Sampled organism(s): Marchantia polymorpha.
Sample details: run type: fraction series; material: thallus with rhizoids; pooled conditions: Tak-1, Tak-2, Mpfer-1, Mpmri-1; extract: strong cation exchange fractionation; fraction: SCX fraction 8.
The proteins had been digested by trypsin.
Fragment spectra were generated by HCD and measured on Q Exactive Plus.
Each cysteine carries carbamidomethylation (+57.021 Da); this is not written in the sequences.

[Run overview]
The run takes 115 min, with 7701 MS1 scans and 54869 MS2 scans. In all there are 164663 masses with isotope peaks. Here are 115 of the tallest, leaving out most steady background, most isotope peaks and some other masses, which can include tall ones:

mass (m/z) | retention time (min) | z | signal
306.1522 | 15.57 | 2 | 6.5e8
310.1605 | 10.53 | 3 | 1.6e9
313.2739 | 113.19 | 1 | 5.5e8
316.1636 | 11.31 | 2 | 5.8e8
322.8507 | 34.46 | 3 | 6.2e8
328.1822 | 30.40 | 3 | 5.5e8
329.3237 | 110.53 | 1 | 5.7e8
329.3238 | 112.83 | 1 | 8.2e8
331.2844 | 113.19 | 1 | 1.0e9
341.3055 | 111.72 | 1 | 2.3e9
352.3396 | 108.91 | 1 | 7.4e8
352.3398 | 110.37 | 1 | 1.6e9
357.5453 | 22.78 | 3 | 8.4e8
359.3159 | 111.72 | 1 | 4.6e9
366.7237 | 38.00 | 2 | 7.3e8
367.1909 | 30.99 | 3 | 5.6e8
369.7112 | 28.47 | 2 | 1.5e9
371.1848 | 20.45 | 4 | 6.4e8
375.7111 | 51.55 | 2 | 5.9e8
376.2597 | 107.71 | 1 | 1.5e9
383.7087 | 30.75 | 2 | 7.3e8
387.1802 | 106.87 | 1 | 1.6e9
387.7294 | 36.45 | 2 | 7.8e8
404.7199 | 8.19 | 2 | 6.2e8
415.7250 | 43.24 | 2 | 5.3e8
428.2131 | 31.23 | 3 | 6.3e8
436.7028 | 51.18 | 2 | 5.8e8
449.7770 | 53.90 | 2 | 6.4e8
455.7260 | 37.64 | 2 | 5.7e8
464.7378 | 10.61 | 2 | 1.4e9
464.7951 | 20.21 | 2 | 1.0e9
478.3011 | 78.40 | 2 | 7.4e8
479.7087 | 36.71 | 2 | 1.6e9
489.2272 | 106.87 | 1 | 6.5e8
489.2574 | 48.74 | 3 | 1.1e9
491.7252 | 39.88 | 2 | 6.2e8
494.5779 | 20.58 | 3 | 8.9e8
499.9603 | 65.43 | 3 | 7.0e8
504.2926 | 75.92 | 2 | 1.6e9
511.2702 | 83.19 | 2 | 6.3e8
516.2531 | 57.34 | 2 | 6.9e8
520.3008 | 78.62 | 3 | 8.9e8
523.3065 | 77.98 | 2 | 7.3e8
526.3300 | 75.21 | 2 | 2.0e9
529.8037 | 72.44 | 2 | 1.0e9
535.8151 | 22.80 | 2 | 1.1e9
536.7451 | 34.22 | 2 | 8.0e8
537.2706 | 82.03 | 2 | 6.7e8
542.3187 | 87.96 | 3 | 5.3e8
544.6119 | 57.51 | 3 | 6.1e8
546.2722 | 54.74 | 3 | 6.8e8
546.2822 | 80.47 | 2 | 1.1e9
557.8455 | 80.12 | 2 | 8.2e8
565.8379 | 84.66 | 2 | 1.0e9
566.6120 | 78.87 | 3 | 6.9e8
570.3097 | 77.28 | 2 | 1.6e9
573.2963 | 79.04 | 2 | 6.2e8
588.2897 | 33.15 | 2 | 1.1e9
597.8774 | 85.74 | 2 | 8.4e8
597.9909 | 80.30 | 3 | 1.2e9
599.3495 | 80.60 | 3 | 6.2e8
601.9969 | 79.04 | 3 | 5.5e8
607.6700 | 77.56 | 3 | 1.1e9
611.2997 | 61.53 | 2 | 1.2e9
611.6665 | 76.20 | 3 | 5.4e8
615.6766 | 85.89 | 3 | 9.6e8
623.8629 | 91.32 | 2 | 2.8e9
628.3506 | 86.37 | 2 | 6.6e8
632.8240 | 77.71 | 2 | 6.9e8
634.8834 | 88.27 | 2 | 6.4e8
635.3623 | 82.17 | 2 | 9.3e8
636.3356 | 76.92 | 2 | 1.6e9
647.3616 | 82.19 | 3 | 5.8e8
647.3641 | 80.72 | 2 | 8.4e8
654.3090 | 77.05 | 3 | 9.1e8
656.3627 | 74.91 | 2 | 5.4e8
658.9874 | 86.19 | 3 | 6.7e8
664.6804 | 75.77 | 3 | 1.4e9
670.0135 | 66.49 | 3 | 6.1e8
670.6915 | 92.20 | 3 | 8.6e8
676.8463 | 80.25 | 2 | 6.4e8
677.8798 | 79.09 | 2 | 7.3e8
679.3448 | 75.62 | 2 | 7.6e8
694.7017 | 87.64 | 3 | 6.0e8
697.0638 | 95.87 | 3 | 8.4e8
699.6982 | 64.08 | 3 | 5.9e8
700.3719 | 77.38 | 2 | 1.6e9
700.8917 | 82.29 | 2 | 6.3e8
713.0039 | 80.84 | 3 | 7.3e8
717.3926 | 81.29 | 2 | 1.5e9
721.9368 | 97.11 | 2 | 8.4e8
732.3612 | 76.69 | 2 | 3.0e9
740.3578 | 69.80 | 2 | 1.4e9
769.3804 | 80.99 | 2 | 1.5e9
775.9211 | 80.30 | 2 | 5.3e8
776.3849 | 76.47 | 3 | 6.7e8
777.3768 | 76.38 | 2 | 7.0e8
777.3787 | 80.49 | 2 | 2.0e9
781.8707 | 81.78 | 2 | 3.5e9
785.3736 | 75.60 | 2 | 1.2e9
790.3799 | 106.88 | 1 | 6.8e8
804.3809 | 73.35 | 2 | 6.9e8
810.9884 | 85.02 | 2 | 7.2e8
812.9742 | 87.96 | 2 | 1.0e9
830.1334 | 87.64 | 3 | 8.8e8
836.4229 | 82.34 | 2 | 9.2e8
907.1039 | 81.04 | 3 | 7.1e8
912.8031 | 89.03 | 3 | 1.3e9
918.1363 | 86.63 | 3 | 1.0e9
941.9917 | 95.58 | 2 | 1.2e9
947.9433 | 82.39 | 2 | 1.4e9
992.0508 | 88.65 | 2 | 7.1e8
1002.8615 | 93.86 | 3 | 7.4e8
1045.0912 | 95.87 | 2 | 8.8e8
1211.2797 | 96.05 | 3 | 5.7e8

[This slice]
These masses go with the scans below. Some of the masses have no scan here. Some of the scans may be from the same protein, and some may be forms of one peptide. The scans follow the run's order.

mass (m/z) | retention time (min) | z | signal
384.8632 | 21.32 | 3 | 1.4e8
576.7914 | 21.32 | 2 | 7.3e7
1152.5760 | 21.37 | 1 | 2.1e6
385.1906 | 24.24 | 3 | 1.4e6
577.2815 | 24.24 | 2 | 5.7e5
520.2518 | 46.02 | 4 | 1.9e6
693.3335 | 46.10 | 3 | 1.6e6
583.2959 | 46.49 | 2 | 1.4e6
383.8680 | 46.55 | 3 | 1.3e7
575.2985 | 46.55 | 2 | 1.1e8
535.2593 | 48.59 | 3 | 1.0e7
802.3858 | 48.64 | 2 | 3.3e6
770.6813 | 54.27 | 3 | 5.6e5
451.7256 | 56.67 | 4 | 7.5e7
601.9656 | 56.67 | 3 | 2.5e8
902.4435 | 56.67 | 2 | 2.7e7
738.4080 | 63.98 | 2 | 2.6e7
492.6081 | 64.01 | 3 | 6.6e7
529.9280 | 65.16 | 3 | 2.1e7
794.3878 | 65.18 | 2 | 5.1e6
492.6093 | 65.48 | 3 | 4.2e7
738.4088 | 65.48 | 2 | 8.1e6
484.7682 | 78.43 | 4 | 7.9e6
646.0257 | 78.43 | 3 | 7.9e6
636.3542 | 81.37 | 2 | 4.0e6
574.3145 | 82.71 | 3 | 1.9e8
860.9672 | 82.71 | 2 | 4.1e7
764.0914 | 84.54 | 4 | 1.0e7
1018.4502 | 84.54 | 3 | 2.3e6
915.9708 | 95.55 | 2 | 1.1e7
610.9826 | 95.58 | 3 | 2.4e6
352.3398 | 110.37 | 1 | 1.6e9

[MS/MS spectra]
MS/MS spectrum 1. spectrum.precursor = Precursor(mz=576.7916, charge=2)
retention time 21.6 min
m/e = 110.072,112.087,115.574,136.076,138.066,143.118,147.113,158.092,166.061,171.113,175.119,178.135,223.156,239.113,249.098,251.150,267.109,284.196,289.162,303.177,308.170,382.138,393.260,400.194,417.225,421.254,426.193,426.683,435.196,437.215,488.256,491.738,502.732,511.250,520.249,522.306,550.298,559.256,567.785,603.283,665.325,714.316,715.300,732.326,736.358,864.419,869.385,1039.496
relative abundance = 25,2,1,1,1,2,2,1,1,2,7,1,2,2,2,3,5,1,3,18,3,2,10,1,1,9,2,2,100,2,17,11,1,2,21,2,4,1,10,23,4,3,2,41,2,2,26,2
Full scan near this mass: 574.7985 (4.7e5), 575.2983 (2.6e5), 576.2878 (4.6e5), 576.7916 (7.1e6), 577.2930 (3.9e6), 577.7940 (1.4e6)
Peptide: LGIHEDAQNR
Posterior probability: 99%
From: Histidine kinase/HSP90-like ATPase domain-containing protein (AXG93_523s1080, A0A176VW23)
Annotation: 175.119 y1+; 289.162 y2+; 417.225 y3+; 488.256 y4+; 603.283 y5+; 732.326 y6+; 869.385 y7+; 435.196 y7++; 491.738 y8++; 1039.496 y9+; 520.249 y9++; 171.113 b2+; 284.196 b3+; 421.254 b4+; 550.298 b5+; 665.325 b6+; 736.358 b7+; 864.419 b8+; 158.092 y1-NH3+; 400.194 y3-NH3+; 714.316 y6-H2O+; 715.300 y6-NH3+; 426.193 y7-H2O++; 426.683 y7-NH3++; 143.118 a2+; 393.260 a4+; 522.306 a5+; 567.785 parent-H2O++; 223.156 internal IH-CO; 239.113 internal HE-CO; 249.098 internal HE-H2O; 251.150 internal IH; 267.109 internal HE; 308.170 internal GIH; 382.138 internal HED; 437.215 internal GIHE; 110.072 immonium H; 112.087 immonium R-NH3

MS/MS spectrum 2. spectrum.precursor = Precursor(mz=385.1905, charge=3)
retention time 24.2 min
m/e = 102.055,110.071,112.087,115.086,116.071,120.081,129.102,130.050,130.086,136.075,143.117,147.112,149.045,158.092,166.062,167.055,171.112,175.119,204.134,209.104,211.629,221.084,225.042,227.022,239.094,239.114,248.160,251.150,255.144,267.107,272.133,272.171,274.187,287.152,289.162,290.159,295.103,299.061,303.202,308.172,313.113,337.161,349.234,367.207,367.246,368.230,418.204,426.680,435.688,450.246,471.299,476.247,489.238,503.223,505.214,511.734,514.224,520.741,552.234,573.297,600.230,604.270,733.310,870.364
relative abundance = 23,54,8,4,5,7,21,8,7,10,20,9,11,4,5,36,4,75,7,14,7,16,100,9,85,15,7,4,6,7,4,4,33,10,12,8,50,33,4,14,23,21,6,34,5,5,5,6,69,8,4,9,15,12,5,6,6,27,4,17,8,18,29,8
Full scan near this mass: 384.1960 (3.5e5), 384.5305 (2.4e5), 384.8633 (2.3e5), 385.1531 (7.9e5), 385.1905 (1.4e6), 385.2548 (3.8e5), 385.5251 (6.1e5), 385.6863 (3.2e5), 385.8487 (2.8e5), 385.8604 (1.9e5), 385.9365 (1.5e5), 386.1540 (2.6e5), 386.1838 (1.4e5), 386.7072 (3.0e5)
Against scan 1, this peptide measures about 0.98 Da heavier. Recurring here: scan 1's b2+, y1+ and y2+. Shifted by that mass: scan 1's y3+ to 418.204, y4+ to 489.238, y5+ to 604.270, y6+ to 733.310, y7+ to 870.364.
Peptide: LGIHEDAQ(deam)NR
Posterior probability: 90%
Alternative assignments: LGIHEDAQN(deam)R (prob. 5%)
Positional isomers that this scan does not fully resolve.
From: Histidine kinase/HSP90-like ATPase domain-containing protein (AXG93_523s1080, A0A176VW23)
Annotation under the best match: 175.119 y1+; 289.162 y2+; 418.204 y3+; 489.238 y4+; 604.270 y5+; 733.310 y6+; 870.364 y7+; 435.688 y7++; 520.741 y9++; 171.112 b2+; 158.092 y1-NH3+; 272.133 y2-NH3+; 426.680 y7-H2O++; 511.734 y9-H2O++; 143.117 a2+; 308.172 internal GIH; 102.055 immonium E; 110.071 immonium H; 112.087 immonium R-NH3

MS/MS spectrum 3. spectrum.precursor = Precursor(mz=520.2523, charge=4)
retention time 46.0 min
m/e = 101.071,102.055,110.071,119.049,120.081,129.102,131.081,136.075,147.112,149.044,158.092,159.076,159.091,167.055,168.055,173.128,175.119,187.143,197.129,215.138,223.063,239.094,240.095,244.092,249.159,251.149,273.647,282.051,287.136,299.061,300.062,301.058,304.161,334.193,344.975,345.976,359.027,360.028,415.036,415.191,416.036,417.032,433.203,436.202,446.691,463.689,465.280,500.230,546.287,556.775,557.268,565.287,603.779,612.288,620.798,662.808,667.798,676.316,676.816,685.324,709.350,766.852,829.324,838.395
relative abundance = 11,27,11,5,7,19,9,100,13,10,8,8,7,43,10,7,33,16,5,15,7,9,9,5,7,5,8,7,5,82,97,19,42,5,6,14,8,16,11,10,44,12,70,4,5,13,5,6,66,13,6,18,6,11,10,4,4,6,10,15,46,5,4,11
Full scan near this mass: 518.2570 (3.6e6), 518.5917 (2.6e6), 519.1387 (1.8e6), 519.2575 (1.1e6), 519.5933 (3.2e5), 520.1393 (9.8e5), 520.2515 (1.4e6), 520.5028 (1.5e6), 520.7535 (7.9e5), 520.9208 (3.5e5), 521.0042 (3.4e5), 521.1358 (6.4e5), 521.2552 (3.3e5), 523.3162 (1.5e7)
Peptide: ITLHM(ox)KEDQQEYLEER
Posterior probability: 99%
From: Histidine kinase/HSP90-like ATPase domain-containing protein (AXG93_523s1080, A0A176VW23)
Annotation: 175.119 y1+; 304.161 y2+; 433.203 y3+; 546.287 y4+; 273.647 y4++; 709.350 y5+; 838.395 y6+; 215.138 b2+; 465.280 b4+; 556.775 b9++; 620.798 b10++; 685.324 b11++; 766.852 b12++; 158.092 y1-NH3+; 287.136 y2-NH3+; 415.191 y3-H2O+; 197.129 b2-H2O+; 612.288 b10-NH3++; 676.316 b11-H2O++; 676.816 b11-NH3++; 187.143 a2+; 244.092 internal DQ; 251.149 internal LH; 101.071 immonium Q; 102.055 immonium E; 110.071 immonium H; 136.075 immonium Y

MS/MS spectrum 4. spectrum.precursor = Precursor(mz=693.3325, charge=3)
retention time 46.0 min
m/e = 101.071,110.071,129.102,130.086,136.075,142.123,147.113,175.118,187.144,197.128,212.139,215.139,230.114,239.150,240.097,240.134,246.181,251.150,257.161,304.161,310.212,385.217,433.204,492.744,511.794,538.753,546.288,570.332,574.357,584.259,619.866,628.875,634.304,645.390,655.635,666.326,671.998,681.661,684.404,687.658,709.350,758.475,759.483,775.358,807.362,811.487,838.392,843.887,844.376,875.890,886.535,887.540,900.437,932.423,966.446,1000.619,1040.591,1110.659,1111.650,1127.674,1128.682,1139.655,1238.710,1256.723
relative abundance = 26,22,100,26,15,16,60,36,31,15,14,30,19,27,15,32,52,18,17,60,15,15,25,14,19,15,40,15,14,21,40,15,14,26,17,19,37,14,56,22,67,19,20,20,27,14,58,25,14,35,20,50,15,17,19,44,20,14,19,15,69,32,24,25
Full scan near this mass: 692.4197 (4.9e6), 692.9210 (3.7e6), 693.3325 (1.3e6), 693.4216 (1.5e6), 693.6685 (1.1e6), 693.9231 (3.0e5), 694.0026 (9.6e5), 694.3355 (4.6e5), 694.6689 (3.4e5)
Same neutral mass as scan 3, in a different charge state and at about the same time. The peaks in common include scan 3's b2+, y1+, y2+, y3+, y4+, y5+ and y6+.
Peptide: ITLHM(ox)KEDQQEYLEER
Posterior probability: 99%
From: Histidine kinase/HSP90-like ATPase domain-containing protein (AXG93_523s1080, A0A176VW23)
Annotation: 175.118 y1+; 304.161 y2+; 433.204 y3+; 546.288 y4+; 709.350 y5+; 838.392 y6+; 966.446 y7+; 807.362 y12++; 875.890 y13++; 584.259 y13+++; 932.423 y14++; 655.635 y15+++; 215.139 b2+; 492.744 b8++; 538.753 y8-H2O++; 775.358 y12-CH4SO++; 843.887 y13-CH4SO++; 197.128 b2-H2O+; 310.212 b3-H2O+; 187.144 a2+; 671.998 parent-CH4SO+++; 687.658 parent-NH3+++; 101.071 immonium Q; 110.071 immonium H; 136.075 immonium Y
Further peaks fit a co-eluting peptide: KQQIQLATQVVK [z=2] - 147.113 y1+; 246.181 y2+; 257.161 b2+; 385.217 b3+; 574.357 y5+; 645.390 y6+; 758.475 y7+; 886.535 y8+; 1127.674 y10+

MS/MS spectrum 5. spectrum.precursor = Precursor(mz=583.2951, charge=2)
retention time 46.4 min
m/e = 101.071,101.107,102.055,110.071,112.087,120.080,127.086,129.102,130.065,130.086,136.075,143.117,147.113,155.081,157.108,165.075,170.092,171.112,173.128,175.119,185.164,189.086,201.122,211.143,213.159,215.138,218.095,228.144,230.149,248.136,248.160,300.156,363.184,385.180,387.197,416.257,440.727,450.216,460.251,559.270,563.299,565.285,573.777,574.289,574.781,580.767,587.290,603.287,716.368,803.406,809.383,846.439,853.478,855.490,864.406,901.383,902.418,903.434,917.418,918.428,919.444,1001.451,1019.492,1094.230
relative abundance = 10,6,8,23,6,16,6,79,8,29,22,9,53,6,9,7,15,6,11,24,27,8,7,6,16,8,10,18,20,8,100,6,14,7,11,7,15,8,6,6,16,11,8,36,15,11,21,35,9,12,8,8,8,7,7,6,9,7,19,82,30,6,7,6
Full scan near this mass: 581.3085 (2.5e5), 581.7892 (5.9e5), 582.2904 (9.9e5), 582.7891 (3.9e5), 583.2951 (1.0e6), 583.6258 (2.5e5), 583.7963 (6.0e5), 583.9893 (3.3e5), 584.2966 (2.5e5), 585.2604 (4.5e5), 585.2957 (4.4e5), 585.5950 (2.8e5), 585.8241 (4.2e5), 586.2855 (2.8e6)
Peptide: RAP(ox)FDLSDTK
Posterior probability: 70%
Alternative assignments: something unlisted (prob. 30%)
From: Histidine kinase/HSP90-like ATPase domain-containing protein (AXG93_523s1080, A0A176VW23), if the peptide is right
Annotation: 147.113 y1+; 248.160 y2+; 363.184 y3+; 450.216 y4+; 563.299 y5+; 228.144 b2+; 603.287 b5+; 716.368 b6+; 803.406 b7+; 918.428 b8+; 1019.492 b9+; 129.102 y1-H2O+; 130.086 y1-NH3+; 230.149 y2-H2O+; 1001.451 b9-H2O+; 574.289 parent-H2O++; 574.781 parent-NH3++; 173.128 internal LS-CO; 201.122 internal LS; 101.107 immonium K; 112.087 immonium R-NH3; 120.080 immonium F

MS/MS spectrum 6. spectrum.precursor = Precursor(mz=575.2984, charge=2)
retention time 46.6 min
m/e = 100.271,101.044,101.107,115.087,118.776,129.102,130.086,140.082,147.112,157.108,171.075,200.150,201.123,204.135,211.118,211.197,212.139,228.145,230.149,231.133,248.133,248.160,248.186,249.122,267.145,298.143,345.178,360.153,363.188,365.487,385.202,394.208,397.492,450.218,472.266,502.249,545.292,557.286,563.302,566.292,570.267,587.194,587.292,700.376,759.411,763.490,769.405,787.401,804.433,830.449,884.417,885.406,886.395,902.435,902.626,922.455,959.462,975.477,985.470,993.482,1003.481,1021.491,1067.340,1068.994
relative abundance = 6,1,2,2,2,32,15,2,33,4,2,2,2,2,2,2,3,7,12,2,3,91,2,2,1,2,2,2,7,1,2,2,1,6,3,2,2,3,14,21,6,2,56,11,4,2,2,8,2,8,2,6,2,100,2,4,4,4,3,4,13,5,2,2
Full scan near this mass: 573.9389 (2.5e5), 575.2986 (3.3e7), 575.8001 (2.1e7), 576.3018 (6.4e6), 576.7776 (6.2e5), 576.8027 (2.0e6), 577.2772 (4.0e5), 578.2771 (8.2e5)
Peptide: RAPFDLSDTK
Posterior probability: 99%
From: Histidine kinase/HSP90-like ATPase domain-containing protein (AXG93_523s1080, A0A176VW23)
Annotation: 147.112 y1+; 248.160 y2+; 363.188 y3+; 450.218 y4+; 563.302 y5+; 922.455 y8+; 993.482 y9+; 228.145 b2+; 472.266 b4+; 587.292 b5+; 700.376 b6+; 787.401 b7+; 394.208 b7++; 902.435 b8+; 1003.481 b9+; 502.249 b9++; 129.102 y1-H2O+; 130.086 y1-NH3+; 230.149 y2-H2O+; 231.133 y2-NH3+; 345.178 y3-H2O+; 545.292 y5-H2O+; 975.477 y9-H2O+; 211.118 b2-NH3+; 570.267 b5-NH3+; 385.202 b7-H2O++; 884.417 b8-H2O+; 885.406 b8-NH3+; 985.470 b9-H2O+; 200.150 a2+; 759.411 a7+; 566.292 parent-H2O++; 201.123 internal LS; 360.153 internal PFD; 101.107 immonium K

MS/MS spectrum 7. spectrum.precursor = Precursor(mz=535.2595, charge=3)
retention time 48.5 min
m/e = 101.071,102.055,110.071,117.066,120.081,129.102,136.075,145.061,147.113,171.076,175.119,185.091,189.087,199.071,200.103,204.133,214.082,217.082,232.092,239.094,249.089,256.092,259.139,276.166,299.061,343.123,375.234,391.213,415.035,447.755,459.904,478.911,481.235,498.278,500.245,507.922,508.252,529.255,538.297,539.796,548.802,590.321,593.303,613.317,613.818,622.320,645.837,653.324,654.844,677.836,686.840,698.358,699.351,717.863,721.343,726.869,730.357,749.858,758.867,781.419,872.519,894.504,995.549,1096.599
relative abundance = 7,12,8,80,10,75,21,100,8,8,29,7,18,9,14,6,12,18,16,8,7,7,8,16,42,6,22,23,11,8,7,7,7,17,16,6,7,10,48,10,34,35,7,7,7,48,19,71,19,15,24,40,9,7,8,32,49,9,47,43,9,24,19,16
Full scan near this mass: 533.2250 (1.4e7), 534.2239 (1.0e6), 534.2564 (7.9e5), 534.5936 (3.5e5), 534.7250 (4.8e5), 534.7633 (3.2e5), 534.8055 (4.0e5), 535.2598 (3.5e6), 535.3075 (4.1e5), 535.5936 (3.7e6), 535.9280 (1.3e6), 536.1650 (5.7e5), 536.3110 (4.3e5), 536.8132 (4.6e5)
Peptide: SGSEM(ox)TTLKDYVTR
Posterior probability: 99%
From: Histidine kinase/HSP90-like ATPase domain-containing protein (AXG93_523s1080, A0A176VW23)
Annotation: 175.119 y1+; 276.166 y2+; 375.234 y3+; 538.297 y4+; 653.324 y5+; 781.419 y6+; 391.213 y6++; 894.504 y7+; 447.755 y7++; 995.549 y8+; 498.278 y8++; 1096.599 y9+; 548.802 y9++; 622.320 y10++; 686.840 y11++; 730.357 y12++; 758.867 y13++; 145.061 b2+; 232.092 b3+; 259.139 y2-NH3+; 539.796 y9-H2O++; 590.321 y10-CH4SO++; 613.317 y10-H2O++; 654.844 y11-CH4SO++; 677.836 y11-H2O++; 698.358 y12-CH4SO++; 726.869 y13-CH4SO++; 749.858 y13-H2O++; 214.082 b3-H2O+; 343.123 b4-H2O+; 117.066 a2+; 529.255 parent-H2O+++; 189.087 internal SE-CO; 199.071 internal SE-H2O; 217.082 internal SE; 249.089 internal M(ox)T; 102.055 immonium E; 136.075 immonium Y; 613.818 y10-H2O++ 13C

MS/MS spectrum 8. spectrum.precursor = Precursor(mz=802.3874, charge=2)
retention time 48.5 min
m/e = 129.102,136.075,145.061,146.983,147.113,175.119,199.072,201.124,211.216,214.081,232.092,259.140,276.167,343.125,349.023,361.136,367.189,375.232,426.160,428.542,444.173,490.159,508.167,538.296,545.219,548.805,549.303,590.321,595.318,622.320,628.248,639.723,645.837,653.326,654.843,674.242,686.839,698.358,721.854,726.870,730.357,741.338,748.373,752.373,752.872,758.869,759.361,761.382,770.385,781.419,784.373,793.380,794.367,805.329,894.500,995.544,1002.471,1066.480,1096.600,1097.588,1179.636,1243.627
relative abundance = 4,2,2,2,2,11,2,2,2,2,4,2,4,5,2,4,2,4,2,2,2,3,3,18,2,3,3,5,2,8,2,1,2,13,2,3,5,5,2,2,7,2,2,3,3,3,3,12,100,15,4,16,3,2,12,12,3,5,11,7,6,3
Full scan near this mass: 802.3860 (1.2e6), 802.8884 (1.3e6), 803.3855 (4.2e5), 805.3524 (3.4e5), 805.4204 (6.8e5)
The same neutral mass as scan 7, in a different charge state and at about the same time. Shared peaks include that scan's y7+, y8+, y9+, y9++, y10++, y11++, y12++ and y13++.
Peptide: SGSEM(ox)TTLKDYVTR
Posterior probability: 99%
From: Histidine kinase/HSP90-like ATPase domain-containing protein (AXG93_523s1080, A0A176VW23)
Annotation: 175.119 y1+; 276.167 y2+; 375.232 y3+; 538.296 y4+; 653.326 y5+; 781.419 y6+; 894.500 y7+; 995.544 y8+; 1096.600 y9+; 548.805 y9++; 1243.627 y10+; 622.320 y10++; 686.839 y11++; 730.357 y12++; 758.869 y13++; 145.061 b2+; 232.092 b3+; 361.136 b4+; 508.167 b5+; 1066.480 b10+; 259.140 y2-NH3+; 1179.636 y10-CH4SO+; 590.321 y10-CH4SO++; 654.843 y11-CH4SO++; 698.358 y12-CH4SO++; 721.854 y12-NH3++; 726.870 y13-CH4SO++; 214.081 b3-H2O+; 343.125 b4-H2O+; 444.173 b5-CH4SO+; 490.159 b5-H2O+; 545.219 b6-CH4SO+; 805.329 b8-H2O+; 1002.471 b10-CH4SO+; 770.385 parent-CH4SO++; 793.380 parent-H2O++; 201.124 internal VT; 136.075 immonium Y; 549.303 y9++ 13C

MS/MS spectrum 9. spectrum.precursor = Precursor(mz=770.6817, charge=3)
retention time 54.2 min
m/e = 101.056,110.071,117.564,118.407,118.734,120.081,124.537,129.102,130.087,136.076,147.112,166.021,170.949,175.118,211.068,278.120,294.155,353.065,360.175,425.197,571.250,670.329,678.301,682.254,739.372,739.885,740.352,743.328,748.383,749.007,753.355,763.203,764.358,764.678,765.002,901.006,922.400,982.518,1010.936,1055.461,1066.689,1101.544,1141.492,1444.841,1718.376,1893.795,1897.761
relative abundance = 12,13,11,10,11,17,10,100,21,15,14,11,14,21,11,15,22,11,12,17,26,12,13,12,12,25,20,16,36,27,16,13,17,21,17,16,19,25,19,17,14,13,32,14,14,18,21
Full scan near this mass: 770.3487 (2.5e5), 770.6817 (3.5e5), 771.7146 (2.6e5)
Peptide: KCIEM(ox)FTEISENKEEYDK selected as M+1
Posterior probability: 80%
Alternative assignments: something unlisted (prob. 20%)
From: Histidine kinase/HSP90-like ATPase domain-containing protein (AXG93_523s1080, A0A176VW23), if the peptide is right
Annotation: 147.112 y1+; 425.197 y3+; 1141.492 y9+; 571.250 y9++; 1010.936 y16++; 678.301 b5+; 1055.461 b8+; 129.102 y1-H2O+; 130.087 y1-NH3+; 749.007 parent-CH4SO+++; 764.358 parent-H2O+++; 764.678 parent-NH3+++; 120.081 immonium F; 136.076 immonium Y

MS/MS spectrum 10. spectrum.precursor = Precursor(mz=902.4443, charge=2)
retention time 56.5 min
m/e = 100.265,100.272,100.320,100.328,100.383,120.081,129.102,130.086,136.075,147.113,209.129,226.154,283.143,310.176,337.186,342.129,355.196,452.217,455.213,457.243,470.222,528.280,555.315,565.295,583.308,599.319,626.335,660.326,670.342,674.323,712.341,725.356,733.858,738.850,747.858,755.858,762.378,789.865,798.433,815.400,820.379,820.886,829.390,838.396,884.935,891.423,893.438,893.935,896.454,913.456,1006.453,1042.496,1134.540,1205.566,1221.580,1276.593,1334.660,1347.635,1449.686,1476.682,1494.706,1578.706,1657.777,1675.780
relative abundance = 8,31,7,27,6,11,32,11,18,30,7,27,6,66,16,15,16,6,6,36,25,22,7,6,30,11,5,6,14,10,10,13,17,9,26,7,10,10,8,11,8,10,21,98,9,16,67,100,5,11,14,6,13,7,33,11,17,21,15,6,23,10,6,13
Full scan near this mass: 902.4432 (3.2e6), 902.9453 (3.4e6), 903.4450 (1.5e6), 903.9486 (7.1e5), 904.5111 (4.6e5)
Peptide: KPEDISKDEYAAFYK
Posterior probability: 99%
From: Histidine kinase/HSP90-like ATPase domain-containing protein (AXG93_523s1080, A0A176VW23)
Annotation: 147.113 y1+; 310.176 y2+; 457.243 y3+; 528.280 y4+; 599.319 y5+; 762.378 y6+; 891.423 y7+; 1006.453 y8+; 1134.540 y9+; 1221.580 y10+; 1334.660 y11+; 1449.686 y12+; 725.356 y12++; 789.865 y13++; 1675.780 y14+; 838.396 y14++; 226.154 b2+; 355.196 b3+; 470.222 b4+; 583.308 b5+; 670.342 b6+; 798.433 b7+; 913.456 b8+; 1042.496 b9+; 1205.566 b10+; 1276.593 b11+; 1347.635 b12+; 674.323 b12++; 1494.706 b13+; 747.858 b13++; 1657.777 b14+; 829.390 b14++; 129.102 y1-H2O+; 130.086 y1-NH3+; 209.129 b2-NH3+; 337.186 b3-H2O+; 452.217 b4-H2O+; 565.295 b5-H2O+; 1476.682 b13-H2O+; 738.850 b13-H2O++; 820.379 b14-H2O++; 555.315 a5+; 893.438 parent-H2O++; 893.935 parent-NH3++; 342.129 internal PED; 455.213 internal PEDI; 120.081 immonium F; 136.075 immonium Y; 820.886 b14-H2O++ 13C

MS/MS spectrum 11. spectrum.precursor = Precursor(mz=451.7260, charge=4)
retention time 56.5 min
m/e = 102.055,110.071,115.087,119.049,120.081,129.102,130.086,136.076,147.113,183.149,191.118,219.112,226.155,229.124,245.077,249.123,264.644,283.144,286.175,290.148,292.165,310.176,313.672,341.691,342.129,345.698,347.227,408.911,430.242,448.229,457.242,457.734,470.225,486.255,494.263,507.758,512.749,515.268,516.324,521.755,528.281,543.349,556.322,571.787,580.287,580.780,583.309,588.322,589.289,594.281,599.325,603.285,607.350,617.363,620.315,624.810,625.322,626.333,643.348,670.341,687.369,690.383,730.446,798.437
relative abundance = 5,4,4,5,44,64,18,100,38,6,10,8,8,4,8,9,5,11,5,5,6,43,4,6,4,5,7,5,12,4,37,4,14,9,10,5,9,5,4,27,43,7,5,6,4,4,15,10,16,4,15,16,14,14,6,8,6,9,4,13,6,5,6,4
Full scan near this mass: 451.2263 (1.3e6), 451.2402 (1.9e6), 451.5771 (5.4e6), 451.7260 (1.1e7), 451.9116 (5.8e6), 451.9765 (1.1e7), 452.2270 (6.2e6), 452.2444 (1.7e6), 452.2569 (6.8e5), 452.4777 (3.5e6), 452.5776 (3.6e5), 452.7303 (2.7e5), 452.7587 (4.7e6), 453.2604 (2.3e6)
Same neutral mass as scan 10, at another charge and at about the same time. The peaks in common include scan 10's b5+, b6+, b7+, y1+, y2+, y3+, y4+ and y5+.
Peptide: KPEDISKDEYAAFYK
Posterior probability: 99%
From: Histidine kinase/HSP90-like ATPase domain-containing protein (AXG93_523s1080, A0A176VW23)
Annotation: 147.113 y1+; 310.176 y2+; 457.242 y3+; 229.124 y3++; 528.281 y4+; 264.644 y4++; 599.325 y5+; 226.155 b2+; 470.225 b4+; 583.309 b5+; 670.341 b6+; 798.437 b7+; 521.755 b9++; 603.285 b10++; 129.102 y1-H2O+; 130.086 y1-NH3+; 292.165 y2-H2O+; 448.229 b8-H2O++; 512.749 b9-H2O++; 594.281 b10-H2O++; 191.118 internal AF-CO; 219.112 internal AF; 245.077 internal ED; 290.148 internal AAF; 342.129 internal PED; 102.055 immonium E; 120.081 immonium F; 136.076 immonium Y

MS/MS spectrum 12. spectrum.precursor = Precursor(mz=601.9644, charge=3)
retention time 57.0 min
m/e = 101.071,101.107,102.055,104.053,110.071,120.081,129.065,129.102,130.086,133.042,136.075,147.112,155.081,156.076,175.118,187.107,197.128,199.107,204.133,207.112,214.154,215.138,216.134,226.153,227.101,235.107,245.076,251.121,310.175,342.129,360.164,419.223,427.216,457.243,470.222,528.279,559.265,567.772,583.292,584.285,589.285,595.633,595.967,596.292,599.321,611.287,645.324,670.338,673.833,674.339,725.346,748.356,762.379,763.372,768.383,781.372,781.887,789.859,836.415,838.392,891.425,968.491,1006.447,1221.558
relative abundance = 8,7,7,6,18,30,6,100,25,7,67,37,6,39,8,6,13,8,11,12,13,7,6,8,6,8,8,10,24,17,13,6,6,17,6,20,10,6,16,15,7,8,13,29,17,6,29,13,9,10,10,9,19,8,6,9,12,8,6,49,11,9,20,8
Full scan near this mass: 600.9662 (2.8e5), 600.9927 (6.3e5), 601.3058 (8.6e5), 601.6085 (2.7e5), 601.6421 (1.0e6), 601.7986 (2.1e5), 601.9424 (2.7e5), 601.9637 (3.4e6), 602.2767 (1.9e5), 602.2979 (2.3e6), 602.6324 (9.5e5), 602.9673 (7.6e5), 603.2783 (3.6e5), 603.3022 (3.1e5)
The same neutral mass as scan 10, at another charge and at about the same time. The peaks in common include scan 10's y4+, y5+, y6+, y7+, y8+, y12++, y13++ and y14++.
Peptide: KPEDISKDEYAAFYK
Posterior probability: 99%
From: Histidine kinase/HSP90-like ATPase domain-containing protein (AXG93_523s1080, A0A176VW23)
Annotation: 147.112 y1+; 310.175 y2+; 457.243 y3+; 528.279 y4+; 599.321 y5+; 762.379 y6+; 891.425 y7+; 1006.447 y8+; 567.772 y9++; 611.287 y10++; 725.346 y12++; 789.859 y13++; 838.392 y14++; 226.153 b2+; 470.222 b4+; 670.338 b6+; 129.102 y1-H2O+; 130.086 y1-NH3+; 559.265 y9-NH3++; 227.101 b4-NH3++; 101.107 a1+; 596.292 parent-NH3+++; 207.112 internal YA-CO; 216.134 internal SK; 235.107 internal YA; 245.076 internal ED; 342.129 internal PED; 102.055 immonium E; 120.081 immonium F; 136.075 immonium Y

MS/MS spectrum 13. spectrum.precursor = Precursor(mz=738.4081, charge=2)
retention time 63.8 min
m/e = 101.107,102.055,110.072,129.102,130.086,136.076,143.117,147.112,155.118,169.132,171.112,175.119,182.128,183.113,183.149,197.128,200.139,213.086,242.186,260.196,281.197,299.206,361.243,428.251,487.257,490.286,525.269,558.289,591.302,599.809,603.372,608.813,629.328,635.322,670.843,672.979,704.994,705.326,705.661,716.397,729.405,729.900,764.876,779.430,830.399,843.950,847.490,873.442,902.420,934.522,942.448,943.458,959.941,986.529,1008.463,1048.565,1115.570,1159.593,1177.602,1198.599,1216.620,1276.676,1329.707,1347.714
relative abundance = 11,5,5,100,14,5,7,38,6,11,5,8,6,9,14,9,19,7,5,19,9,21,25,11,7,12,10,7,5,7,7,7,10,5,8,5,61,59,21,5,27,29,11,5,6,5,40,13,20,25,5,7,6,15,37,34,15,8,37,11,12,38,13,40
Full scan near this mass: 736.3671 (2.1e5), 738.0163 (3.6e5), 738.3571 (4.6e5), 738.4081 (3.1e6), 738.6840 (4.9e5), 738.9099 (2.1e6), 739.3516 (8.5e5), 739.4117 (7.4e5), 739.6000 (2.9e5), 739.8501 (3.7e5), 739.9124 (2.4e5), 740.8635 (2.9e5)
Peptide: KAVENSPFLETLK
Posterior probability: 99%
From: Histidine kinase/HSP90-like ATPase domain-containing protein (AXG93_523s1080, A0A176VW23)
Annotation: 147.112 y1+; 260.196 y2+; 361.243 y3+; 490.286 y4+; 603.372 y5+; 847.490 y7+; 934.522 y8+; 1048.565 y9+; 1177.602 y10+; 1276.676 y11+; 1347.714 y12+; 200.139 b2+; 299.206 b3+; 428.251 b4+; 629.328 b6+; 873.442 b8+; 986.529 b9+; 1115.570 b10+; 558.289 b10++; 1216.620 b11+; 608.813 b11++; 1329.707 b12+; 129.102 y1-H2O+; 130.086 y1-NH3+; 242.186 y2-H2O+; 1159.593 y10-H2O+; 182.128 b2-H2O+; 183.113 b2-NH3+; 281.197 b3-H2O+; 525.269 b5-NH3+; 1198.599 b11-H2O+; 599.809 b11-H2O++; 101.107 a1+; 729.405 parent-H2O++; 729.900 parent-NH3++; 143.117 internal AV-CO; 171.112 internal AV; 487.257 internal PFLE; 102.055 immonium E

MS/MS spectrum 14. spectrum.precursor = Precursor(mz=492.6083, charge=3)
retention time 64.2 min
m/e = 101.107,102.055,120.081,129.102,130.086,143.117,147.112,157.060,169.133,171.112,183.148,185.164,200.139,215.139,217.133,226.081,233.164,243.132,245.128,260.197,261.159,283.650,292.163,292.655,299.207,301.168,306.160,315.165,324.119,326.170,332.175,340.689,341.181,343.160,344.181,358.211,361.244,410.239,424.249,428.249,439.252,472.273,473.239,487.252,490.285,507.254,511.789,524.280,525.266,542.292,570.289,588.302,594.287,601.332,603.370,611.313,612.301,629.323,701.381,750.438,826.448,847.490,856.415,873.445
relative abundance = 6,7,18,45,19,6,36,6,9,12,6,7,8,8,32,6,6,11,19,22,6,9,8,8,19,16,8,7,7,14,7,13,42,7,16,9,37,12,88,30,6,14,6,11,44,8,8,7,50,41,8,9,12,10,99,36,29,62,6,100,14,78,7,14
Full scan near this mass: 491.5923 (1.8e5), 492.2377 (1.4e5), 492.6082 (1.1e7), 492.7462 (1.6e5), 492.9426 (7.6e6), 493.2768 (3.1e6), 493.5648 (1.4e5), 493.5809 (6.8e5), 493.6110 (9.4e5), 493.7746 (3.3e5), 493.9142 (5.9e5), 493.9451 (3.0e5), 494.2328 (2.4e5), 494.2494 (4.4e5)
The same neutral mass as scan 13, in a different charge state and at about the same time. The peaks in common include scan 13's b6+, b8+, y1+, y2+, y3+, y4+, y5+ and y7+.
Peptide: KAVENSPFLETLK
Posterior probability: 99%
From: Histidine kinase/HSP90-like ATPase domain-containing protein (AXG93_523s1080, A0A176VW23)
Annotation: 147.112 y1+; 260.197 y2+; 361.244 y3+; 490.285 y4+; 603.370 y5+; 750.438 y6+; 847.490 y7+; 424.249 y7++; 200.139 b2+; 299.207 b3+; 428.249 b4+; 542.292 b5+; 629.323 b6+; 315.165 b6++; 873.445 b8+; 129.102 y1-H2O+; 130.086 y1-NH3+; 472.273 y4-H2O+; 410.239 b4-H2O+; 524.280 b5-H2O+; 525.266 b5-NH3+; 611.313 b6-H2O+; 612.301 b6-NH3+; 306.160 b6-H2O++; 856.415 b8-NH3+; 101.107 a1+; 601.332 a6+; 143.117 internal AV-CO; 171.112 internal AV; 215.139 internal TL; 217.133 internal PF-CO; 233.164 internal FL-CO; 243.132 internal LE; 245.128 internal PF; 261.159 internal FL; 326.170 internal LET-H2O; 343.160 internal VEN; 344.181 internal LET; 358.211 internal PFL; 487.252 internal PFLE; 588.302 internal PFLET; 701.381 internal PFLETL; 102.055 immonium E; 120.081 immonium F

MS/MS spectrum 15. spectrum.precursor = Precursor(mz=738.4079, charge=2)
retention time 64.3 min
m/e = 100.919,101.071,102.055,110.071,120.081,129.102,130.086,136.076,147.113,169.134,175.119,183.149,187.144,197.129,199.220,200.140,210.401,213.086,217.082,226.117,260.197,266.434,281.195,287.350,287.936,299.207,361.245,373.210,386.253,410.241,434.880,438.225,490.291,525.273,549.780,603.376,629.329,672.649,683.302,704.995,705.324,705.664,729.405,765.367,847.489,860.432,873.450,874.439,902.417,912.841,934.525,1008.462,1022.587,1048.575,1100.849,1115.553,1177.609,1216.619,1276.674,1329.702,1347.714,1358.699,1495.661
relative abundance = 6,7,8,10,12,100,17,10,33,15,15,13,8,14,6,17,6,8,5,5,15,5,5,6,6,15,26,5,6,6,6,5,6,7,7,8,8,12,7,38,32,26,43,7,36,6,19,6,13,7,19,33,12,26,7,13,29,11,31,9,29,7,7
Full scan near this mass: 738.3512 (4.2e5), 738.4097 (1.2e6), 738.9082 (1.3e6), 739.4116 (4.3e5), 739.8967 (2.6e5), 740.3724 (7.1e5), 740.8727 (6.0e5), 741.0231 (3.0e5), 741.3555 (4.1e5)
The same precursor as scan 13. Shared peaks include scan 13's y4+, y5+, y7+, y8+, y9+, y10+, y11+ and y12+.
Peptide: KAVENSPFLETLK
Posterior probability: 99%
From: Histidine kinase/HSP90-like ATPase domain-containing protein (AXG93_523s1080, A0A176VW23)
Annotation: 147.113 y1+; 260.197 y2+; 361.245 y3+; 490.291 y4+; 603.376 y5+; 847.489 y7+; 934.525 y8+; 1048.575 y9+; 1177.609 y10+; 1276.674 y11+; 1347.714 y12+; 200.140 b2+; 299.207 b3+; 629.329 b6+; 873.450 b8+; 1216.619 b11+; 1329.702 b12+; 129.102 y1-H2O+; 130.086 y1-NH3+; 281.195 b3-H2O+; 410.241 b4-H2O+; 525.273 b5-NH3+; 549.780 b10-NH3++; 729.405 parent-H2O++; 102.055 immonium E; 120.081 immonium F

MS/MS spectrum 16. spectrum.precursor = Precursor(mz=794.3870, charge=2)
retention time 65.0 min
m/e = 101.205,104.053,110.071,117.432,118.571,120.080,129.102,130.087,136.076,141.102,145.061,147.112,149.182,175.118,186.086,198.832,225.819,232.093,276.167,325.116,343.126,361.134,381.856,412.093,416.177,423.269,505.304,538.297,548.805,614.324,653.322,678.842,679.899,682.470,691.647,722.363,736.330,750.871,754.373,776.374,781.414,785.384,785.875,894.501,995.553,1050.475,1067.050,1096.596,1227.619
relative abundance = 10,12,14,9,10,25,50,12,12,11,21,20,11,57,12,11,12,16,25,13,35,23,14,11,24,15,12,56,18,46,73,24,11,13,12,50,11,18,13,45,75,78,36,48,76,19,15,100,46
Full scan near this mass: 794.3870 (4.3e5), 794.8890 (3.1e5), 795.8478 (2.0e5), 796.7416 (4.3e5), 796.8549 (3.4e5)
Compared with scan 7, this peptide measures about 16.00 Da lighter. Recurring here: scan 7's y2+, y4+, y5+, y6+, y7+, y8+, y9+ and y9++. Moved by the same mass, divided by the ion's charge: that scan's y10++ to 614.324, y11++ to 678.842, y12++ to 722.363, y13++ to 750.871.
Peptide: SGSEMTTLKDYVTR
Posterior probability: 99%
From: Histidine kinase/HSP90-like ATPase domain-containing protein (AXG93_523s1080, A0A176VW23)
Annotation: 175.118 y1+; 276.167 y2+; 538.297 y4+; 653.322 y5+; 781.414 y6+; 894.501 y7+; 995.553 y8+; 1096.596 y9+; 548.805 y9++; 614.324 y10++; 678.842 y11++; 722.363 y12++; 750.871 y13++; 145.061 b2+; 232.093 b3+; 361.134 b4+; 1050.475 b10+; 343.126 b4-H2O+; 785.384 parent-H2O++; 785.875 parent-NH3++; 104.053 immonium M; 136.076 immonium Y

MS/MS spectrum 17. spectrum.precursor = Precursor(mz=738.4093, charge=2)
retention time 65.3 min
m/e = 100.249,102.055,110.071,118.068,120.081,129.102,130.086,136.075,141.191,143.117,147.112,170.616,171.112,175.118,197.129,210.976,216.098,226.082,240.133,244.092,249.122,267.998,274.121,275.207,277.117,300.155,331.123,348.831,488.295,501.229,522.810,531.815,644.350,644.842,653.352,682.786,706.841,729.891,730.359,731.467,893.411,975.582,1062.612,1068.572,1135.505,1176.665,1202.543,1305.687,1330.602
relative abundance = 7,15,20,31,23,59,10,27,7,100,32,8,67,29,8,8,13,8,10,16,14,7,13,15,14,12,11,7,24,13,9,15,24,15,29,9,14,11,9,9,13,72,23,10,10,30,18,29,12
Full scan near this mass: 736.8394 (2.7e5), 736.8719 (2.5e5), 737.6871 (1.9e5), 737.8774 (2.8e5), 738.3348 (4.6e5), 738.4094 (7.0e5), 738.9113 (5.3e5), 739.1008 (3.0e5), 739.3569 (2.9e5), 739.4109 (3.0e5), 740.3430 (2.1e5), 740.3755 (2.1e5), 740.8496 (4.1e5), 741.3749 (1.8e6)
Peptide: AVENSPFLETLKK
Posterior probability: 99%
From: Histidine kinase/HSP90-like ATPase domain-containing protein (AXG93_523s1080, A0A176VW23)
Annotation: 147.112 y1+; 275.207 y2+; 731.467 y6+; 975.582 y8+; 488.295 y8++; 1062.612 y9+; 531.815 y9++; 1176.665 y10+; 1305.687 y11+; 653.352 y11++; 171.112 b2+; 300.155 b3+; 501.229 b5+; 129.102 y1-H2O+; 130.086 y1-NH3+; 522.810 y9-H2O++; 644.350 y11-H2O++; 644.842 y11-NH3++; 143.117 a2+; 729.891 parent-NH3++; 216.098 internal EN-CO; 226.082 internal EN-H2O; 244.092 internal EN; 331.123 internal ENS; 102.055 immonium E; 120.081 immonium F

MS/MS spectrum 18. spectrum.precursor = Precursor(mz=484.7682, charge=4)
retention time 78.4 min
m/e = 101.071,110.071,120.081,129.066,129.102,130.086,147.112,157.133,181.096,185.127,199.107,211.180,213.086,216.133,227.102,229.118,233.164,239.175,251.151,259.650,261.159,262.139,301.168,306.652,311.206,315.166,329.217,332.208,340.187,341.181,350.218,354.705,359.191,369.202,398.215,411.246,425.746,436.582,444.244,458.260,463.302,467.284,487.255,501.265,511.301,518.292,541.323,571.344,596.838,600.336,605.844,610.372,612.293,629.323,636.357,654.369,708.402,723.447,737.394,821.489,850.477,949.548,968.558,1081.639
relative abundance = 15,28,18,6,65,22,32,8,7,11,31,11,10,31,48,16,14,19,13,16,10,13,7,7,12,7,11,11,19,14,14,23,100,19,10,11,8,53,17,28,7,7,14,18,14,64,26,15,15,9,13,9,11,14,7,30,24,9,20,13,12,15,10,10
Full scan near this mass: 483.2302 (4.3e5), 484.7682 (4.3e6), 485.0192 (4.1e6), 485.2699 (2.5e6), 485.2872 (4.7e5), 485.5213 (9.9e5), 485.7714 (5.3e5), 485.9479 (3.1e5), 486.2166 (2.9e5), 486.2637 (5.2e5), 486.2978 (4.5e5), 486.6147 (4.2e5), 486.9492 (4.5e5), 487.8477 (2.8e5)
Peptide: SKLDGQPELFIHIVPDK
Posterior probability: 99%
From: Histidine kinase/HSP90-like ATPase domain-containing protein (AXG93_523s1080, A0A176VW23)
Annotation: 147.112 y1+; 262.139 y2+; 359.191 y3+; 458.260 y4+; 571.344 y5+; 708.402 y6+; 354.705 y6++; 821.489 y7+; 411.246 y7++; 968.558 y8+; 1081.639 y9+; 541.323 y9++; 605.844 y10++; 654.369 y11++; 436.582 y11+++; 216.133 b2+; 329.217 b3+; 444.244 b4+; 501.265 b5+; 629.323 b6+; 315.166 b6++; 129.102 y1-H2O+; 130.086 y1-NH3+; 341.181 y3-H2O+; 596.838 y10-H2O++; 199.107 b2-NH3+; 311.206 b3-H2O+; 612.293 b6-NH3+; 306.652 b6-NH3++; 213.086 internal PD; 227.102 internal PE; 229.118 internal LD; 233.164 internal LF-CO; 251.151 internal IH; 261.159 internal LF; 340.187 internal PEL; 350.218 internal HIV; 398.215 internal FIH; 463.302 internal IHIV; 487.255 internal PELF; 511.301 internal LFIH; 600.336 internal PELFI; 737.394 internal PELFIH; 101.071 immonium Q; 110.071 immonium H; 120.081 immonium F

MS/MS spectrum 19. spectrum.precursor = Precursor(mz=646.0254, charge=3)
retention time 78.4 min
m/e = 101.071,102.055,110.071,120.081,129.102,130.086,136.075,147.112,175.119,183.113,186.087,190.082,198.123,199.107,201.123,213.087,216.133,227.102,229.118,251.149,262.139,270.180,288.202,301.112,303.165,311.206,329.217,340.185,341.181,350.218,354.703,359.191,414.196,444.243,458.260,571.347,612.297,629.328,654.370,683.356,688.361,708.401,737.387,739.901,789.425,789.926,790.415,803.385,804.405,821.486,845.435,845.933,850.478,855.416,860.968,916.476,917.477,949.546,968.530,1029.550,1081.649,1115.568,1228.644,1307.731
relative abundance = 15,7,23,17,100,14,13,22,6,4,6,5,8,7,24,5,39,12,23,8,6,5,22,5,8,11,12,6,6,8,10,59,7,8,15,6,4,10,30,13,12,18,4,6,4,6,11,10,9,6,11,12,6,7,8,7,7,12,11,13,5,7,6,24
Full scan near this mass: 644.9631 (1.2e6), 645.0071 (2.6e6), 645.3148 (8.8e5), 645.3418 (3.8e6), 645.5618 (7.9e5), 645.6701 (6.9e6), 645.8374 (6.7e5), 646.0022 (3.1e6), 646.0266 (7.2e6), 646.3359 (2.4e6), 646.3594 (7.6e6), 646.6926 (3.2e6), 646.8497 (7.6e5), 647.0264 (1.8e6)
The same neutral mass as scan 18, in a different charge state and at about the same time. Recurring here: scan 18's y2+, y3+, y4+, y5+, y6+, y6++, y7+ and y11++.
Peptide: SKLDGQPELFIHIVPDK
Posterior probability: 99%
From: Histidine kinase/HSP90-like ATPase domain-containing protein (AXG93_523s1080, A0A176VW23)
Annotation: 147.112 y1+; 262.139 y2+; 359.191 y3+; 458.260 y4+; 571.347 y5+; 708.401 y6+; 354.703 y6++; 821.486 y7+; 1307.731 y11+; 654.370 y11++; 860.968 y15++; 216.133 b2+; 329.217 b3+; 444.243 b4+; 629.328 b6+; 855.416 b8+; 1115.568 b10+; 1228.644 b11+; 683.356 b12++; 739.901 b13++; 129.102 y1-H2O+; 130.086 y1-NH3+; 341.181 y3-H2O+; 198.123 b2-H2O+; 199.107 b2-NH3+; 311.206 b3-H2O+; 612.297 b6-NH3+; 968.530 parent++; 186.087 internal GQ; 201.123 internal LD-CO; 213.087 internal PD; 227.102 internal PE; 229.118 internal LD; 251.149 internal IH; 301.112 internal DGQ; 340.185 internal PEL; 350.218 internal HIV; 414.196 internal LDGQ; 101.071 immonium Q; 102.055 immonium E; 110.071 immonium H; 120.081 immonium F

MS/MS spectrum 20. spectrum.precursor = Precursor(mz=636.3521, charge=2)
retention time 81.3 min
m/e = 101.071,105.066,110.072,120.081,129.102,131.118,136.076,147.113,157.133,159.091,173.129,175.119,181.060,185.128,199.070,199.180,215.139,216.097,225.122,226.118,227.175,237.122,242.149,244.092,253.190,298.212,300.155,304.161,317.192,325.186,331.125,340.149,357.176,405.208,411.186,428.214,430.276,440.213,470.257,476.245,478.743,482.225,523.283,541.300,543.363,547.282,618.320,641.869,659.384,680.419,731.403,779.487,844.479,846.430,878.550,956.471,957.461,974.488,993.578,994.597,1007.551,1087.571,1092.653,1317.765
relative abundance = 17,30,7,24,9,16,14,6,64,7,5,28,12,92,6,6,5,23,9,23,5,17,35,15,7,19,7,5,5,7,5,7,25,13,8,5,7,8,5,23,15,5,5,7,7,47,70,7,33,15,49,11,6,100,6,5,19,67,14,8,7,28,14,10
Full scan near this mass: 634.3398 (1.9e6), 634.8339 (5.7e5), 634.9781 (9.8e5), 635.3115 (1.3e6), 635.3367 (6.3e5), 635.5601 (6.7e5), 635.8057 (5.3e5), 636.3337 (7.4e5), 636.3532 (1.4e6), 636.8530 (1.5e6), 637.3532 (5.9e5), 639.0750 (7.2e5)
Peptide: ALLQDLAAATER
Posterior probability: 99%
From: Uncharacterized protein (AXG93_4368s1750, A0A176VZT6)
Annotation: 175.119 y1+; 304.161 y2+; 405.208 y3+; 476.245 y4+; 547.282 y5+; 618.320 y6+; 731.403 y7+; 846.430 y8+; 974.488 y9+; 1087.571 y10+; 185.128 b2+; 298.212 b3+; 541.300 b5+; 956.471 y9-H2O+; 957.461 y9-NH3+; 478.743 y9-H2O++; 523.283 b5-H2O+; 157.133 a2+; 199.180 internal LL-CO; 216.097 internal QD-CO; 227.175 internal LL; 242.149 internal LQ; 244.092 internal QD; 300.155 internal DLA; 357.176 internal LQD; 428.214 internal QDLA; 470.257 internal LLQD; 101.071 immonium Q

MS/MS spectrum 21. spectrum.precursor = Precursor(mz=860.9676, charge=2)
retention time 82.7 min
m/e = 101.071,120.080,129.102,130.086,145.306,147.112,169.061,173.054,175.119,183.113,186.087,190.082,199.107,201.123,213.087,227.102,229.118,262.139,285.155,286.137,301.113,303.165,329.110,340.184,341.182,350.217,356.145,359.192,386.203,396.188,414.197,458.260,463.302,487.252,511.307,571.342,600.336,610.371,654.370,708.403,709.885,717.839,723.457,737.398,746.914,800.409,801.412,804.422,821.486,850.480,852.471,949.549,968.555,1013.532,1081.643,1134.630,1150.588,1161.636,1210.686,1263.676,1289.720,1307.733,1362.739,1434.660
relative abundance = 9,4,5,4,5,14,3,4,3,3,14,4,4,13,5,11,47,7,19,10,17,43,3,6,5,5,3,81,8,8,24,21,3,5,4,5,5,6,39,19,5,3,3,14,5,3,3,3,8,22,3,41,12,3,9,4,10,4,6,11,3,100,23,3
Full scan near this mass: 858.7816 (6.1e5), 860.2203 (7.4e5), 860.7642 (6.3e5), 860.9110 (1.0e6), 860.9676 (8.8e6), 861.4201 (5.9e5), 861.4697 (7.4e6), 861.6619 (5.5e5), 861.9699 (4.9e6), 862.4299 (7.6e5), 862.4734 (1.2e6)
Compared with scan 18, this peptide measures about 215.12 Da lighter. Shared peaks include that scan's y3+, y4+, y5+, y6+, y7+, y8+, y9+ and y11++. Shifted by that mass: scan 18's b4+ to 229.118 (b2+ here), b5+ to 286.137 (b3+ here), b6+ to 414.197 (b4+ here).
Peptide: LDGQPELFIHIVPDK
Posterior probability: 99%
From: Histidine kinase/HSP90-like ATPase domain-containing protein (AXG93_523s1080, A0A176VW23)
Annotation: 147.112 y1+; 262.139 y2+; 359.192 y3+; 458.260 y4+; 571.342 y5+; 708.403 y6+; 821.486 y7+; 968.555 y8+; 1081.643 y9+; 1210.686 y10+; 1307.733 y11+; 654.370 y11++; 746.914 y13++; 804.422 y14++; 229.118 b2+; 286.137 b3+; 414.197 b4+; 1013.532 b9+; 1150.588 b10+; 1263.676 b11+; 1362.739 b12+; 129.102 y1-H2O+; 130.086 y1-NH3+; 341.182 y3-H2O+; 1289.720 y11-H2O+; 709.885 y12-NH3++; 396.188 b4-H2O+; 201.123 a2+; 386.203 a4+; 173.054 internal DG; 186.087 internal GQ; 199.107 internal PE-CO; 213.087 internal PD; 227.102 internal PE; 301.113 internal DGQ; 340.184 internal PEL; 350.217 internal HIV; 463.302 internal IHIV; 487.252 internal PELF; 600.336 internal PELFI; 737.398 internal PELFIH; 101.071 immonium Q; 120.080 immonium F

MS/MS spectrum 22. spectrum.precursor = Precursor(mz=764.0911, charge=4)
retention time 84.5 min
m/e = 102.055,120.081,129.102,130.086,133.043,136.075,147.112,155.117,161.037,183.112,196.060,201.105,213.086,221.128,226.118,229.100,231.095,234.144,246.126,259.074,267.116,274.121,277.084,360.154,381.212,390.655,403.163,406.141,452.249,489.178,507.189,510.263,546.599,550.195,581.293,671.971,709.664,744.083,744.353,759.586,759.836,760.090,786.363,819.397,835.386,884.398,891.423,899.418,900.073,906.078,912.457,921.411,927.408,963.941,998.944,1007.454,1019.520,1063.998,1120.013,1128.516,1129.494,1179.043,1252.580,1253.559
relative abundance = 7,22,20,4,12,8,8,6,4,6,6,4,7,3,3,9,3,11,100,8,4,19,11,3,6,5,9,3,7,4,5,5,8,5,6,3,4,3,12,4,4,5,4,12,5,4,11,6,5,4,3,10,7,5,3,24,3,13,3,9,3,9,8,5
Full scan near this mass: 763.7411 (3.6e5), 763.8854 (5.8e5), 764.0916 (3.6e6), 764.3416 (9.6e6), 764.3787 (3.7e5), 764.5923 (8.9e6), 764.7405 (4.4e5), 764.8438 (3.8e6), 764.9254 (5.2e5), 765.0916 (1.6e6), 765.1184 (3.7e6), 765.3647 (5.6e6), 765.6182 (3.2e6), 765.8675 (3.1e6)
Peptide: CIEM(ox)FTEISENKEEYDKFYEAFSK
Posterior probability: 99%
From: Histidine kinase/HSP90-like ATPase domain-containing protein (AXG93_523s1080, A0A176VW23)
Annotation: 147.112 y1+; 234.144 y2+; 381.212 y3+; 452.249 y4+; 581.293 y5+; 744.353 y6+; 891.423 y7+; 1019.520 y8+; 510.263 y8++; 899.418 y14++; 963.941 y15++; 1007.454 y16++; 671.971 y16+++; 1063.998 y17++; 709.664 y17+++; 1128.516 y18++; 1179.043 y19++; 786.363 y19+++; 1252.580 y20++; 835.386 y20+++; 884.398 y21+++; 927.408 y22+++; 274.121 b2+; 403.163 b3+; 550.195 b4+; 129.102 y1-H2O+; 130.086 y1-NH3+; 998.944 y16-NH3++; 1120.013 y18-NH3++; 133.043 a1+; 246.126 a2+; 759.586 parent-H2O++++; 759.836 parent-NH3++++; 213.086 internal TE-H2O; 231.095 internal TE; 259.074 internal EM(ox)-H2O; 277.084 internal EM(ox); 102.055 immonium E; 120.081 immonium F; 136.075 immonium Y; 760.090 parent-NH3++++ 13C

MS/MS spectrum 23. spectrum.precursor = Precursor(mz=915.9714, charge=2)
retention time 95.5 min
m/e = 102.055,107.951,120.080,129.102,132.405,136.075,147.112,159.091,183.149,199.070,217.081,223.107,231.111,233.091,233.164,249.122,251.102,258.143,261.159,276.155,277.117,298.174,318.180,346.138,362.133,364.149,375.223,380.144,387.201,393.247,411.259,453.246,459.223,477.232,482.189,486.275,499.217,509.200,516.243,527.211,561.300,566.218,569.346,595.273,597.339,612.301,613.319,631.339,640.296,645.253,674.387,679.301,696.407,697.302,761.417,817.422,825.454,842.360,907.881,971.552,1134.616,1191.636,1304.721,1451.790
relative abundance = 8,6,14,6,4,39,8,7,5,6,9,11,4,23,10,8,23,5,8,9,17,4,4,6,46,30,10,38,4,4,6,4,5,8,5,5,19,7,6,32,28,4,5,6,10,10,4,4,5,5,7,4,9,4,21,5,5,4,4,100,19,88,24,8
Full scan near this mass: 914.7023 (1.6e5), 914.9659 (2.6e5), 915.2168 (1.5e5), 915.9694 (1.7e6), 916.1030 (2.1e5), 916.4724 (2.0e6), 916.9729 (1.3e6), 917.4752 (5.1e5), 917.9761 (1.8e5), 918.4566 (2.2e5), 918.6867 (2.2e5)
Peptide: YSEFIGYPISLWVEK
Posterior probability: 99%
From: Histidine kinase/HSP90-like ATPase domain-containing protein (AXG93_523s1080, A0A176VW23)
Annotation: 147.112 y1+; 276.155 y2+; 375.223 y3+; 561.300 y4+; 674.387 y5+; 761.417 y6+; 971.552 y8+; 486.275 y8++; 1134.616 y9+; 1191.636 y10+; 1304.721 y11+; 1451.790 y12+; 251.102 b2+; 380.144 b3+; 527.211 b4+; 640.296 b5+; 129.102 y1-H2O+; 258.143 y2-H2O+; 233.091 b2-H2O+; 362.133 b3-H2O+; 509.200 b4-H2O+; 679.301 b6-H2O+; 223.107 a2+; 499.217 a4+; 612.301 a5+; 199.070 internal SE-H2O; 217.081 internal SE; 233.164 internal FI-CO; 249.122 internal EF-CO; 261.159 internal FI; 277.117 internal EF; 298.174 internal PIS; 318.180 internal FIG; 346.138 internal SEF-H2O; 364.149 internal SEF; 387.201 internal SLW; 411.259 internal PISL; 477.232 internal SEFI; 597.339 internal PISLW; 696.407 internal PISLWV; 102.055 immonium E; 120.080 immonium F; 136.075 immonium Y; 159.091 immonium W

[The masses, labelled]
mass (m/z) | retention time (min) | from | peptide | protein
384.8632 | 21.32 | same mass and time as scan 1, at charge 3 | LGIHEDAQNR | Histidine kinase/HSP90-like ATPase domain-containing protein (A0A176VW23)
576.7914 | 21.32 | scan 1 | LGIHEDAQNR | Histidine kinase/HSP90-like ATPase domain-containing protein (A0A176VW23)
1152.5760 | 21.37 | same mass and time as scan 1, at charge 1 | LGIHEDAQNR | Histidine kinase/HSP90-like ATPase domain-containing protein (A0A176VW23)
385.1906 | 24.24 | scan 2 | LGIHEDAQ(deam)NR (site uncertain) | Histidine kinase/HSP90-like ATPase domain-containing protein (A0A176VW23)
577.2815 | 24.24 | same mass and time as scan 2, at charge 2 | LGIHEDAQ(deam)NR (site uncertain) | Histidine kinase/HSP90-like ATPase domain-containing protein (A0A176VW23)
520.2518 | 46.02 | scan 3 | ITLHM(ox)KEDQQEYLEER | Histidine kinase/HSP90-like ATPase domain-containing protein (A0A176VW23)
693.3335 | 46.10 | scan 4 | ITLHM(ox)KEDQQEYLEER | Histidine kinase/HSP90-like ATPase domain-containing protein (A0A176VW23)
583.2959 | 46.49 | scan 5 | RAP(ox)FDLSDTK (uncertain) | Histidine kinase/HSP90-like ATPase domain-containing protein (A0A176VW23), if the peptide is right
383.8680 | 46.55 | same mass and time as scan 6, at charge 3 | RAPFDLSDTK | Histidine kinase/HSP90-like ATPase domain-containing protein (A0A176VW23)
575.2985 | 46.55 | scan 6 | RAPFDLSDTK | Histidine kinase/HSP90-like ATPase domain-containing protein (A0A176VW23)
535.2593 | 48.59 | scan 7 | SGSEM(ox)TTLKDYVTR | Histidine kinase/HSP90-like ATPase domain-containing protein (A0A176VW23)
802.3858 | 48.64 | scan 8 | SGSEM(ox)TTLKDYVTR | Histidine kinase/HSP90-like ATPase domain-containing protein (A0A176VW23)
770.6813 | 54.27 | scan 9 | KCIEM(ox)FTEISENKEEYDK selected as M+1 (uncertain) | Histidine kinase/HSP90-like ATPase domain-containing protein (A0A176VW23), if the peptide is right
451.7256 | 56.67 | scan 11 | KPEDISKDEYAAFYK | Histidine kinase/HSP90-like ATPase domain-containing protein (A0A176VW23)
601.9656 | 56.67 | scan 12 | KPEDISKDEYAAFYK | Histidine kinase/HSP90-like ATPase domain-containing protein (A0A176VW23)
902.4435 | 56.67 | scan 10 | KPEDISKDEYAAFYK | Histidine kinase/HSP90-like ATPase domain-containing protein (A0A176VW23)
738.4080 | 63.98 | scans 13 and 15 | KAVENSPFLETLK | Histidine kinase/HSP90-like ATPase domain-containing protein (A0A176VW23)
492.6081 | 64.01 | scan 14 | KAVENSPFLETLK | Histidine kinase/HSP90-like ATPase domain-containing protein (A0A176VW23)
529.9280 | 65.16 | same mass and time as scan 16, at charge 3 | SGSEMTTLKDYVTR | Histidine kinase/HSP90-like ATPase domain-containing protein (A0A176VW23)
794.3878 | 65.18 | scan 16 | SGSEMTTLKDYVTR | Histidine kinase/HSP90-like ATPase domain-containing protein (A0A176VW23)
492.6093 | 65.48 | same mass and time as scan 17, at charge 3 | AVENSPFLETLKK | Histidine kinase/HSP90-like ATPase domain-containing protein (A0A176VW23)
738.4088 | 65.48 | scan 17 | AVENSPFLETLKK | Histidine kinase/HSP90-like ATPase domain-containing protein (A0A176VW23)
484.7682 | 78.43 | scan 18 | SKLDGQPELFIHIVPDK | Histidine kinase/HSP90-like ATPase domain-containing protein (A0A176VW23)
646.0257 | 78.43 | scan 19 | SKLDGQPELFIHIVPDK | Histidine kinase/HSP90-like ATPase domain-containing protein (A0A176VW23)
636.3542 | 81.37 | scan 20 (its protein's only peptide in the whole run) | ALLQDLAAATER | Uncharacterized protein (A0A176VZT6) (rests on one peptide)
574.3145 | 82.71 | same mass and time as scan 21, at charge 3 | LDGQPELFIHIVPDK | Histidine kinase/HSP90-like ATPase domain-containing protein (A0A176VW23)
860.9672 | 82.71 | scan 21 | LDGQPELFIHIVPDK | Histidine kinase/HSP90-like ATPase domain-containing protein (A0A176VW23)
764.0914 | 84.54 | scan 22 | CIEM(ox)FTEISENKEEYDKFYEAFSK | Histidine kinase/HSP90-like ATPase domain-containing protein (A0A176VW23)
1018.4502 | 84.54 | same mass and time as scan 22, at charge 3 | CIEM(ox)FTEISENKEEYDKFYEAFSK | Histidine kinase/HSP90-like ATPase domain-containing protein (A0A176VW23)
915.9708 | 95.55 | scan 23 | YSEFIGYPISLWVEK | Histidine kinase/HSP90-like ATPase domain-containing protein (A0A176VW23)
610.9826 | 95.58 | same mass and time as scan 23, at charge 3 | YSEFIGYPISLWVEK | Histidine kinase/HSP90-like ATPase domain-containing protein (A0A176VW23)
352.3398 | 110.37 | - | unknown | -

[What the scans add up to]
- Scans 1, 2, 3, 4, 6, 7, 8, 10, 11, 12, 13, 14, 15, 16, 17, 18, 19, 21, 22 and 23: 11 peptides of Histidine kinase/HSP90-like ATPase domain-containing protein (AXG93_523s1080, A0A176VW23). These scans cover residues 185-201, 304-319, 328-342, 397-411, 443-452, 517-540, 544-553, 567-580 and 597-610 of its 825 residues. Scans 5 and 9 may belong here too.